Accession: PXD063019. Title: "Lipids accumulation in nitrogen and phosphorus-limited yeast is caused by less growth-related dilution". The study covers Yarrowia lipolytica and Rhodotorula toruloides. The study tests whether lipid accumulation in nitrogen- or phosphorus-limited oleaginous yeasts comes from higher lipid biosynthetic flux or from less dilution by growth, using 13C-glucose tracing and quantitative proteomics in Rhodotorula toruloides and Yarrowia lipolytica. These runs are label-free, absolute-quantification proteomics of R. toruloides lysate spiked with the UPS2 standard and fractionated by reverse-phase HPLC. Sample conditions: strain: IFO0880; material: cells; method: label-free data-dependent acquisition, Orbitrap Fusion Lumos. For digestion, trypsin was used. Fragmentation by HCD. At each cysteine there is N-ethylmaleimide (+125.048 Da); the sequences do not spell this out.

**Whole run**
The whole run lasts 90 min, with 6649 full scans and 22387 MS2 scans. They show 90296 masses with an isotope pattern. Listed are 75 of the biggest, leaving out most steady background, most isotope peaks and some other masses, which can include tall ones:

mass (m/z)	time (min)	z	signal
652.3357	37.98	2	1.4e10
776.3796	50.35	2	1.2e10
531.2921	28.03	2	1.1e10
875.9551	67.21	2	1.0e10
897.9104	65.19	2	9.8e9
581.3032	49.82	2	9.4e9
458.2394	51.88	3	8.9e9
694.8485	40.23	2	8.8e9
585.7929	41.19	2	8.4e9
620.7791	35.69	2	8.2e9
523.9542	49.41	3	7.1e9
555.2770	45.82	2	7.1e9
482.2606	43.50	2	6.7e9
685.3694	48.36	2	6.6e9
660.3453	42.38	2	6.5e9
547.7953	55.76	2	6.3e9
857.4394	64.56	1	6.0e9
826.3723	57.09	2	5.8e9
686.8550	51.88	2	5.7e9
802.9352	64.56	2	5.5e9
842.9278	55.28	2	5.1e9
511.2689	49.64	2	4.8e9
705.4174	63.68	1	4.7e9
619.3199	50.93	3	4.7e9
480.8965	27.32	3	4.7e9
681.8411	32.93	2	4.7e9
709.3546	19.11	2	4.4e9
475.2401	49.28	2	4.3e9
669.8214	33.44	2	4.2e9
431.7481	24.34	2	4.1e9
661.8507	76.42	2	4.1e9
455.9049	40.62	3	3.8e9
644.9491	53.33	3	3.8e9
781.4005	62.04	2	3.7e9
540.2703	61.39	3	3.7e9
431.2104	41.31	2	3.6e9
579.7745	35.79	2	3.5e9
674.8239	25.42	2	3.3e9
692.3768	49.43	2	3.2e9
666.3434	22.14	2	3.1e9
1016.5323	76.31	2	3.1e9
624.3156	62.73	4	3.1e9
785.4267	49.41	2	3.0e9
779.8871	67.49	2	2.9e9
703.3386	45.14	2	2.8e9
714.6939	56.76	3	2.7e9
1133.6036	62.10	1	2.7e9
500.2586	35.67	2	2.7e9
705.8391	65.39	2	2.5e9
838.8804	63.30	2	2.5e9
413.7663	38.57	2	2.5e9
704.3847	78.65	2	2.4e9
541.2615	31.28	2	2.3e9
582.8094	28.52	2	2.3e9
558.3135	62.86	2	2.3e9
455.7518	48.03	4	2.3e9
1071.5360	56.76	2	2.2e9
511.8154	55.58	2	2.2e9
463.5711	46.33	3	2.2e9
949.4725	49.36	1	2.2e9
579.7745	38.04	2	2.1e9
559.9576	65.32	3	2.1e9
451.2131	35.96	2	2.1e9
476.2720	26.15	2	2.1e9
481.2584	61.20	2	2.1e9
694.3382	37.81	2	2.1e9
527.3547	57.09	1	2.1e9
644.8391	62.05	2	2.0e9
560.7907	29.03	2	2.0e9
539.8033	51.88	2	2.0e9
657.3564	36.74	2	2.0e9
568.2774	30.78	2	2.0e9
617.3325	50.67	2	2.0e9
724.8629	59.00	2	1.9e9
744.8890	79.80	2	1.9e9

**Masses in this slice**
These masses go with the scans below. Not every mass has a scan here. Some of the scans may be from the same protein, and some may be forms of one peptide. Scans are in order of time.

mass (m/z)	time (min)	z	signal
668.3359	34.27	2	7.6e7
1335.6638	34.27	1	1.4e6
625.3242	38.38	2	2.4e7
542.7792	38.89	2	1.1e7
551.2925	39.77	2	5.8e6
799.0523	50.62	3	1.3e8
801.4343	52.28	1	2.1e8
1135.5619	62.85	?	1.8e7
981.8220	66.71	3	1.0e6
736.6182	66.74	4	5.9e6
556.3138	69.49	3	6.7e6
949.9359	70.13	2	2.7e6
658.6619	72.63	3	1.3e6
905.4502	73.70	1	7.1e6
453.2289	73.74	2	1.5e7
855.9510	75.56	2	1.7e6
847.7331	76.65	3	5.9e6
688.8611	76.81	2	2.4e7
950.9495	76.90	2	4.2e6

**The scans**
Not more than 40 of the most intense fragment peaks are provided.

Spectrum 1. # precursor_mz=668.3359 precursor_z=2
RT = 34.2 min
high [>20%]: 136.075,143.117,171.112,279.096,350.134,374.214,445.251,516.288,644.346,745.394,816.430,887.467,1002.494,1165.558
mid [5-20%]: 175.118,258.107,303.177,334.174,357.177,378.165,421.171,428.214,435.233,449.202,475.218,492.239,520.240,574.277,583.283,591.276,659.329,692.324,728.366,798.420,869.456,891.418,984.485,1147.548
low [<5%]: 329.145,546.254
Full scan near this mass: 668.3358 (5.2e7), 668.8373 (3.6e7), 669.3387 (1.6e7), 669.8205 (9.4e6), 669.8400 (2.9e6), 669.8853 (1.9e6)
Candidates:
1) AVYDAATQAAAQR, near certain, 99%
Fragment annotation:
- 745.394: y7
- 816.430: y8
- 1002.494: y10
- 1165.558: y11
- 887.467: y9
- 516.288: y5
- 644.346: y6
- 136.075: imm. Y
- 143.117: a2
- 445.251: y4
- 374.214: y3
- 171.112: b2
- 279.096: int(YD)
- 350.134: int(YDA)
- 574.277: y11-H2O 2+
- 583.283: y11 2+
- 421.171: int(YDAA)
- 449.202: b4
- 520.240: b5
- 175.118: y1
- 303.177: y2
- 591.276: b6
- 659.329: precursor-H2O 2+
- 984.485: y10-H2O
- 869.456: y9-H2O
- 1147.548: y11-H2O
- 334.174: b3
- 798.420: y8-H2O
- 891.418: b9
- 258.107: int(DAA)
- 435.233: y9-H2O 2+
- 378.165: int(VYD)
- 728.366: y7-NH3
- 692.324: b7

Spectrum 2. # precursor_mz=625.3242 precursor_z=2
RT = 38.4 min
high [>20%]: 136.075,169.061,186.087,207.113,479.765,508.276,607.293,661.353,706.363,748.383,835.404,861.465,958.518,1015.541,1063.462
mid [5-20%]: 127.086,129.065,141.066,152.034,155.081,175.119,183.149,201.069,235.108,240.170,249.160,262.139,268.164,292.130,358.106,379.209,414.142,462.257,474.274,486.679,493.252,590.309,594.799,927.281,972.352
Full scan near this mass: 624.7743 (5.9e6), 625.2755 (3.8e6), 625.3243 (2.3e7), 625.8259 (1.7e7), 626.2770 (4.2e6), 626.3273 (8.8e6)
Candidates:
1) AYGPISAQTVDK, near certain, 99%
Fragment annotation:
- 748.383: y7
- 1015.541: y10
- 207.113: a2
- 479.765: y9 2+
- 508.276: y10 2+
- 136.075: imm. Y
- 958.518: y9
- 861.465: y8
- 661.353: y6
- 155.081: int(GP)
- 235.108: b2
- 127.086: int(GP-CO)
- 292.130: b3
- 262.139: y2
- 590.309: y5
- 462.257: y4
- 268.164: int(GPI)

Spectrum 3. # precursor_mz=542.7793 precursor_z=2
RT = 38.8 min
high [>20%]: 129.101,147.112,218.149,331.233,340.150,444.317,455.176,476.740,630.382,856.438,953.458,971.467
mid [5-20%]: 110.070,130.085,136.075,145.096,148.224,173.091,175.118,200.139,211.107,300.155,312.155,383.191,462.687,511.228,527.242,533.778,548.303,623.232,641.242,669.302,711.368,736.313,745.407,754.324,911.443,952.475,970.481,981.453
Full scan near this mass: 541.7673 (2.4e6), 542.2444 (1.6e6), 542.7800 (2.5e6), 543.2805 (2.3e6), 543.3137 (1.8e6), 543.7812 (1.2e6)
Candidates:
1) IN(-17.03)EDGELLAK, likely, 75%
2) another sequence or form, long shot, 25%
Fragment annotation:
- 630.382: y6
- 971.467: y9
- 218.149: y2
- 953.458: y9-H2O
- 147.112: y1
- 129.101: y1-H2O
- 331.233: y3
- 444.317: y4
- 856.438: y8-H2O
- 455.176: b4
- 340.150: b3
- 623.232: b6-H2O
- 754.324: b7
- 130.085: y1-NH3
- 745.407: y7
- 641.242: b6
- 211.107: b2
- 533.778: precursor-H2O 2+
- 312.155: a3
- 300.155: int(GEL)
- 200.139: y2-H2O
- 736.313: b7-H2O

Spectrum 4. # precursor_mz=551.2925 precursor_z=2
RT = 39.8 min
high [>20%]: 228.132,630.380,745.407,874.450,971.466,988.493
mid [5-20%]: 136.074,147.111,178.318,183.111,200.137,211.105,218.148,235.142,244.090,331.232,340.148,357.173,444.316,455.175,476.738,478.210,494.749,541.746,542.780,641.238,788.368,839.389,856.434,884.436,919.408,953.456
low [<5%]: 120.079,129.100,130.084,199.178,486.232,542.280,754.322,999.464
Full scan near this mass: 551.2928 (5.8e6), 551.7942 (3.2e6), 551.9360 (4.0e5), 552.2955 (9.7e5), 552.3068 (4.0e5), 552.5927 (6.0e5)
Candidates:
1) INEDGELLAK, near certain, 99%
Fragment annotation:
- 874.450: y8
- 988.493: y9
- 745.407: y7
- 630.380: y6
- 228.132: b2
- 971.466: y9-NH3
- 218.148: y2
- 331.232: y3
- 211.105: b2-NH3
- 147.111: y1
- 444.316: y4
- 856.434: y8-H2O
- 244.090: int(NE)
- 200.137: a2
- 340.148: b3-NH3
- 494.749: y9 2+
- 357.173: b3
- 884.436: b8
- 542.780: precursor-NH3 2+
- 641.238: b6-NH3
- 455.175: b4-NH3
- 129.100: y1-H2O
- 754.322: b7-NH3
- 542.280: precursor-H2O 2+
- 130.084: y1-NH3
- 486.232: y9-NH3 2+

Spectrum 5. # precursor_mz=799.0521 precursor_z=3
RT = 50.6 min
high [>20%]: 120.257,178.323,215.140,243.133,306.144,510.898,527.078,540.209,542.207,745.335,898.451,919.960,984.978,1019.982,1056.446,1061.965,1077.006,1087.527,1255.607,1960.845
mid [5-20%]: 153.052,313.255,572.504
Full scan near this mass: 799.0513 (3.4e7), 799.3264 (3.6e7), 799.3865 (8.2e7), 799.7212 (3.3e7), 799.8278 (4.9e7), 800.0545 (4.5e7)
Candidates:
1) LENAEMLTTHPAPGLSAEEEQK, toss-up, 60%
2) another sequence or form, toss-up, 40%
Fragment annotation:
- 1255.607: y12
- 1077.006: y20 2+
- 243.133: b2
- 1087.527: y10
- 1019.982: y19 2+
- 919.960: y17 2+
- 215.140: a2

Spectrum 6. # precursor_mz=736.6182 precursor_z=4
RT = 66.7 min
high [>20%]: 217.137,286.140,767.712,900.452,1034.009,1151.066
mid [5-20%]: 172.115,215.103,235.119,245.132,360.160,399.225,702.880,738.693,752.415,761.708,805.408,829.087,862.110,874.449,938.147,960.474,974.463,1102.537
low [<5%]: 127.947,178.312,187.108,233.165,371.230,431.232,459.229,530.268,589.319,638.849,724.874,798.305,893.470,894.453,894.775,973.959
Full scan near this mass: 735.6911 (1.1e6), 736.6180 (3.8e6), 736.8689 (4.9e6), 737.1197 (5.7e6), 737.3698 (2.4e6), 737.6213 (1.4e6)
Candidates:
1) MIDVAIPHFGDEDVQVQRPGPQPNQR, near certain, 99%
Fragment annotation:
- 767.712: y20 3+
- 1151.066: y20 2+
- 217.137: a2
- 900.452: y24 3+
- 286.140: int(DVA)
- 1034.009: y18 2+
- 245.132: b2
- 960.474: y17 2+
- 829.087: y22 3+
- 360.160: b3
- 862.110: y23 3+
- 752.415: y13 2+
- 938.147: y25 3+
- 805.408: y21 3+
- 235.119: int(PH)
- 399.225: int(IDVA)
- 702.880: y12 2+
- 1102.537: y19 2+
- 874.449: y15 2+
- 215.103: int(DV)
- 431.232: a4
- 530.268: b5
- 638.849: y11 2+
- 187.108: int(DV-CO)
- 589.319: y10 2+
- 459.229: b4
- 893.470: y8

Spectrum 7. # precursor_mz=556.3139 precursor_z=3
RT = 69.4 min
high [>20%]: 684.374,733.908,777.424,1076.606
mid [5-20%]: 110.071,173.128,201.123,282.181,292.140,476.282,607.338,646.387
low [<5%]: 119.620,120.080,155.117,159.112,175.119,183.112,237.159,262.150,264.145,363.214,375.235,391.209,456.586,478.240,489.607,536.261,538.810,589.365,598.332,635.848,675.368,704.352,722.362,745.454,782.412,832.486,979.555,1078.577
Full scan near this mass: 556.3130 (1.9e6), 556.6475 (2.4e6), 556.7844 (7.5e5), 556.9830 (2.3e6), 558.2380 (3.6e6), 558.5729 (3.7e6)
Candidates:
1) LSVPGHPFSVGLTLSR, near certain, 99%
Fragment annotation:
- 684.374: y13 2+
- 1076.606: y10
- 733.908: y14 2+
- 777.424: y15 2+
- 292.140: int(PGH)
- 201.123: b2
- 282.181: b3-H2O
- 646.387: y6
- 110.071: imm. H
- 607.338: y11 2+
- 173.128: a2
- 476.282: y4
- 832.486: y8
- 598.332: y11-H2O 2+
- 538.810: y10 2+
- 979.555: y9
- 183.112: b2-H2O
- 391.209: int(VPGH)
- 635.848: y12 2+
- 675.368: y13-H2O 2+
- 589.365: y5
- 745.454: y7
- 375.235: y3
- 456.586: y13 3+
- 175.119: y1
- 262.150: y2
- 120.080: imm. F
- 536.261: int(PGHPF)
- 489.607: y14 3+

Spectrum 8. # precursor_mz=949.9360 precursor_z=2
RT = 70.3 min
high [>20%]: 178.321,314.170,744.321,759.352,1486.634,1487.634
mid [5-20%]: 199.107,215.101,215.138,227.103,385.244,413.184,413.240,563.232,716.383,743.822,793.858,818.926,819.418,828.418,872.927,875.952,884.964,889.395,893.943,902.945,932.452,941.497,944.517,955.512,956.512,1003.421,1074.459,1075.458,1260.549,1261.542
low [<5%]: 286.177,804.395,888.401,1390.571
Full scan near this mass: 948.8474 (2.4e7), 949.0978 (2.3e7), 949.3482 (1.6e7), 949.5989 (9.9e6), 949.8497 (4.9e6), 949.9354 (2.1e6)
Candidates:
1) VDVVPEWADEPVDDEGK, near certain, 99%
Fragment annotation:
- 314.170: b3
- 1486.634: y13
- 759.352: y7
- 743.822: y13 2+
- 1075.458: y10 isotope
- 1074.459: y10
- 215.101: b2
- 385.244: a4
- 413.240: b4
- 1003.421: y9
- 1260.549: y11
- 413.184: int(PEW)
- 563.232: y5
- 286.177: a3
- 888.401: y8

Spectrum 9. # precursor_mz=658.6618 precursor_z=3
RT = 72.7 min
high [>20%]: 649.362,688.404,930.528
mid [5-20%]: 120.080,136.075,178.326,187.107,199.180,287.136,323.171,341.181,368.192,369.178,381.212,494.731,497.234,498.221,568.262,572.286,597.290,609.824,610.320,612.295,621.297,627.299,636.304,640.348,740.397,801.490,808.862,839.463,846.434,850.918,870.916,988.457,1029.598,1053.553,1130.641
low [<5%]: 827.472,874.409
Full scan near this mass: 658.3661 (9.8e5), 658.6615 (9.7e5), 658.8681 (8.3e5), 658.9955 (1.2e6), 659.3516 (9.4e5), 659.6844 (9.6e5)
Candidates:
1) HYSIASSQNFVGDSVHLL, very likely, 90%
Fragment annotation:
- 740.397: y7
- 120.080: imm. F
- 839.463: y8
- 568.262: b10 2+
- 988.457: b9
- 494.731: b9 2+
- 136.075: imm. Y
- 572.286: b5
- 874.409: b8

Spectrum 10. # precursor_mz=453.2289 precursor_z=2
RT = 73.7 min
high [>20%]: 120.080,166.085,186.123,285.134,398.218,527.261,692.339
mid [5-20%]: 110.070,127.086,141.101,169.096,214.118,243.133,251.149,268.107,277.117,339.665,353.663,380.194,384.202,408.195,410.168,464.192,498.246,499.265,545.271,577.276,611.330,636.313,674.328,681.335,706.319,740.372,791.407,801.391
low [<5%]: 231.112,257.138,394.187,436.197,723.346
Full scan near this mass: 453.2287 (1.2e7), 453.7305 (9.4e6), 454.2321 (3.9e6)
Candidates:
1) NVFHIEF, near certain, 99%
Fragment annotation:
- 186.123: a2
- 166.085: y1
- 285.134: int(FH)
- 692.339: y5
- 120.080: imm. F
- 398.218: int(FHI)
- 527.261: y4-H2O
- 214.118: b2
- 740.372: b6
- 277.117: y2-H2O
- 545.271: y4
- 498.246: b4
- 110.070: imm. H
- 674.328: y5-H2O
- 611.330: b5
- 380.194: int(HIE)
- 243.133: int(IE)
- 384.202: int(VFH)
- 251.149: int(HI)
- 791.407: y6
- 723.346: b6-NH3
- 257.138: int(FH-CO)

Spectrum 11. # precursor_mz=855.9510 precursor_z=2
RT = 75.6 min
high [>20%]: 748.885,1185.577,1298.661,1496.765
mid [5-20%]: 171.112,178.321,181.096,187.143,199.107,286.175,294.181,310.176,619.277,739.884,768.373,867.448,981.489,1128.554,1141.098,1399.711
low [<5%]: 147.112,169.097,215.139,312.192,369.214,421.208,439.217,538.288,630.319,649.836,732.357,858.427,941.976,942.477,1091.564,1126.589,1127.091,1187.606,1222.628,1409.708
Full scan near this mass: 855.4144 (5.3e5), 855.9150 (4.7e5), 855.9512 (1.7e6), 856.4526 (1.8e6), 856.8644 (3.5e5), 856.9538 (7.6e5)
Candidates:
1) TIPTIGFNVETVEYK, near certain, 99%
Fragment annotation:
- 748.885: y13 2+
- 1185.577: y10
- 1298.661: y11
- 1496.765: y13
- 187.143: a2
- 199.107: int(PT)
- 981.489: y8
- 1128.554: y9
- 768.373: y6
- 181.096: int(PT-H2O)
- 739.884: y13-H2O 2+
- 294.181: b3-H2O
- 1399.711: y12
- 310.176: y2
- 171.112: int(IG)
- 867.448: y7
- 215.139: b2
- 439.217: y3
- 649.836: y11 2+
- 421.208: y3-H2O
- 312.192: b3
- 538.288: y4
- 147.112: y1
- 630.319: int(PTIGFN)
- 369.214: int(PTIG)

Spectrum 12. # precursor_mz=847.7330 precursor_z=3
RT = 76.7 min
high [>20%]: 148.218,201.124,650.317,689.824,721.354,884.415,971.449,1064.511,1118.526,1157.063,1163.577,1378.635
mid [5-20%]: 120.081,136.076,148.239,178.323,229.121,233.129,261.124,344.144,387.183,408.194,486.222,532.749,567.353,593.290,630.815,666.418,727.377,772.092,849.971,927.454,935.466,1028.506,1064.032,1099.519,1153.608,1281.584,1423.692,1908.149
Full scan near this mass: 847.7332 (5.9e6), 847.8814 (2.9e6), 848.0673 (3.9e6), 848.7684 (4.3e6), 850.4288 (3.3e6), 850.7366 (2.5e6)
Candidates:
1) N(+0.98)LDAALEAHQVPYFSYAGSSNASK, very likely, 95%
Fragment annotation:
- 1163.577: b11
- 971.449: y10
- 721.354: y8
- 1378.635: y13
- 650.317: y7
- 689.824: y13 2+
- 1064.511: b10
- 201.124: a2
- 884.415: y9
- 1118.526: y11
- 1157.063: y22 2+
- 233.129: int(PY-CO)
- 1423.692: b13
- 261.124: int(PY)
- 120.081: imm. F
- 630.815: b12 2+
- 344.144: b3
- 1099.519: y21 2+
- 136.076: imm. Y
- 408.194: int(PYF)
- 486.222: b5
- 593.290: y6
- 1281.584: y12
- 1028.506: y19 2+
- 1064.032: y20 2+
- 229.121: b2
- 532.749: b10 2+

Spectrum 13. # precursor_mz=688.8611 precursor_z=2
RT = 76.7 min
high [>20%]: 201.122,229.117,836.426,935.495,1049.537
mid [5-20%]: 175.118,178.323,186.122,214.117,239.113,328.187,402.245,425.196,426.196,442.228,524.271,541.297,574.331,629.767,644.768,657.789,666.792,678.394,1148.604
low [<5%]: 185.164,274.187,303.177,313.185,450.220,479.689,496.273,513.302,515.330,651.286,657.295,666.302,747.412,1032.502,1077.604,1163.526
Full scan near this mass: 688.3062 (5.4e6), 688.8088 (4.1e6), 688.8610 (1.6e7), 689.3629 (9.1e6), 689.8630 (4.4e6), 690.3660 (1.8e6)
Candidates:
1) DLVNVFDGLTAGR, near certain, 99%
Fragment annotation:
- 836.426: y8
- 1049.537: y10
- 229.117: b2
- 201.122: a2
- 935.495: y9
- 442.228: b4
- 541.297: b5
- 574.331: y6
- 328.187: b3
- 214.117: int(VN)
- 175.118: y1
- 524.271: b5-NH3
- 186.122: int(VN-CO)
- 1148.604: y11
- 313.185: int(VNV)
- 303.177: y3
- 1032.502: y10-NH3
- 513.302: a5

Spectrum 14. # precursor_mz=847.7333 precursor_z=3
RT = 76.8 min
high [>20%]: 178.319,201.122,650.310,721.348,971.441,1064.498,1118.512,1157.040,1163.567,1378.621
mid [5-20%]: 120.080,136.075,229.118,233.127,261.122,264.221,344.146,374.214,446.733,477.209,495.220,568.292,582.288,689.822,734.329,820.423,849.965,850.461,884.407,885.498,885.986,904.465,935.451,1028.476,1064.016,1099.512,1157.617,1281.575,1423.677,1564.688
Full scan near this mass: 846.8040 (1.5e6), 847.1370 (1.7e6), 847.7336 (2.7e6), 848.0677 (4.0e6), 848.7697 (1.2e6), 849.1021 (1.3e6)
The same precursor as scan 12 and at about the same time. The peaks in common include that scan's y10, y11, y12, y13, y13 2+, y20 2+, y21 2+ and y22 2+.
Candidates:
1) N(+0.98)LDAALEAHQVPYFSYAGSSNASK, very likely, 95%
Fragment annotation:
- 1163.567: b11
- 650.310: y7
- 721.348: y8
- 1378.621: y13
- 971.441: y10
- 1118.512: y11
- 201.122: a2
- 1157.040: y22 2+
- 1064.498: b10
- 689.822: y13 2+
- 884.407: y9
- 261.122: int(PY)
- 344.146: b3
- 1281.575: y12
- 233.127: int(PY-CO)
- 1423.677: b13
- 1064.016: y20 2+
- 136.075: imm. Y
- 1028.476: y19 2+
- 1099.512: y21 2+
- 229.118: b2
- 120.080: imm. F
- 582.288: b11 2+
- 495.220: int(PYFS)

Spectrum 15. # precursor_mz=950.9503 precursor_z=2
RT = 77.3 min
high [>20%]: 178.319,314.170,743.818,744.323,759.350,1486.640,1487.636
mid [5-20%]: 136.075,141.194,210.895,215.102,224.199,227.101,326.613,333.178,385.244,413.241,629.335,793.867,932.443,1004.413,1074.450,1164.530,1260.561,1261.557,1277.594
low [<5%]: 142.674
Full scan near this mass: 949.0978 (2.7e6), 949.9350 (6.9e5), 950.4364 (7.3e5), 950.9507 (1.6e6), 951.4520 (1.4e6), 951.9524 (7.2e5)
Candidates:
1) VDVVPEWADEPVDDEGK with an M+2 precursor, very likely, 85%
2) another sequence or form, long shot, 15%
Fragment annotation:
- 1487.636: y13 isotope
- 744.323: y13 2+ isotope
- 314.170: b3
- 1486.640: y13
- 759.350: y7
- 743.818: y13 2+
- 1261.557: y11 isotope
- 413.241: b4
- 215.102: b2
- 1074.450: y10
- 1260.561: y11
- 385.244: a4
- 333.178: y3

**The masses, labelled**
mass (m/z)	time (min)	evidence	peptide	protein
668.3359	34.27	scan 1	AVYDAATQAAAQR	Vacuolar protein sorting-associated protein (A0A2T0AFZ5)
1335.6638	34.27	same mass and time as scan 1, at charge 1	AVYDAATQAAAQR	Vacuolar protein sorting-associated protein (A0A2T0AFZ5)
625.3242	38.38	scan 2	AYGPISAQTVDK	assimilatory sulfite reductase (NADPH) (A0A2T0A0H7)
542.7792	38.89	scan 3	IN(-17.03)EDGELLAK (uncertain)	assimilatory sulfite reductase (NADPH) (A0A2T0A0H7), if the peptide is right
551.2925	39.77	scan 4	INEDGELLAK	assimilatory sulfite reductase (NADPH) (A0A2T0A0H7)
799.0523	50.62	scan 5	LENAEMLTTHPAPGLSAEEEQK (uncertain)	Vacuolar protein sorting-associated protein (A0A2T0AFZ5), if the peptide is right
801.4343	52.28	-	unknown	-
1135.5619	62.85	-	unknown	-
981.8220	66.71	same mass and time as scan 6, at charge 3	MIDVAIPHFGDEDVQVQRPGPQPNQR	Vacuolar protein sorting-associated protein (A0A2T0AFZ5)
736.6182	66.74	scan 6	MIDVAIPHFGDEDVQVQRPGPQPNQR	Vacuolar protein sorting-associated protein (A0A2T0AFZ5)
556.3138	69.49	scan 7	LSVPGHPFSVGLTLSR	Vacuolar protein sorting-associated protein (A0A2T0AFZ5)
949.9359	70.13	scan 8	VDVVPEWADEPVDDEGK	assimilatory sulfite reductase (NADPH) (A0A2T0A0H7)
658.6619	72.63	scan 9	HYSIASSQNFVGDSVHLL	assimilatory sulfite reductase (NADPH) (A0A2T0A0H7)
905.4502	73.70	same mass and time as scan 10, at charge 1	NVFHIEF	assimilatory sulfite reductase (NADPH) (A0A2T0A0H7)
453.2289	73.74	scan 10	NVFHIEF	assimilatory sulfite reductase (NADPH) (A0A2T0A0H7)
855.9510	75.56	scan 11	TIPTIGFNVETVEYK	ADP-ribosylation factor (A0A061B372)
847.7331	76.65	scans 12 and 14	N(+0.98)LDAALEAHQVPYFSYAGSSNASK	assimilatory sulfite reductase (NADPH) (A0A2T0A0H7)
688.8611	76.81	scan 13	DLVNVFDGLTAGR	assimilatory sulfite reductase (NADPH) (A0A2T0A0H7)
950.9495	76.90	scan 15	VDVVPEWADEPVDDEGK with an M+2 precursor	assimilatory sulfite reductase (NADPH) (A0A2T0A0H7)

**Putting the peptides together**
- Scans 1, 6 and 7: 3 peptides of Vacuolar protein sorting-associated protein (AAT19DRAFT_12350, A0A2T0AFZ5). These scans cover residues 167-182, 863-888 and 1250-1262 of its 3211 residues. Scan 5 may belong here too.
- Scans 2, 4, 8, 9, 10, 12, 13, 14 and 15: 7 peptides of assimilatory sulfite reductase (NADPH) (AAT19DRAFT_10374, A0A2T0A0H7). These scans cover residues 227-239, 254-277, 490-501, 609-625, 718-724, 867-884 and 1015-1024 of its 1427 residues. Scan 3 may belong here too.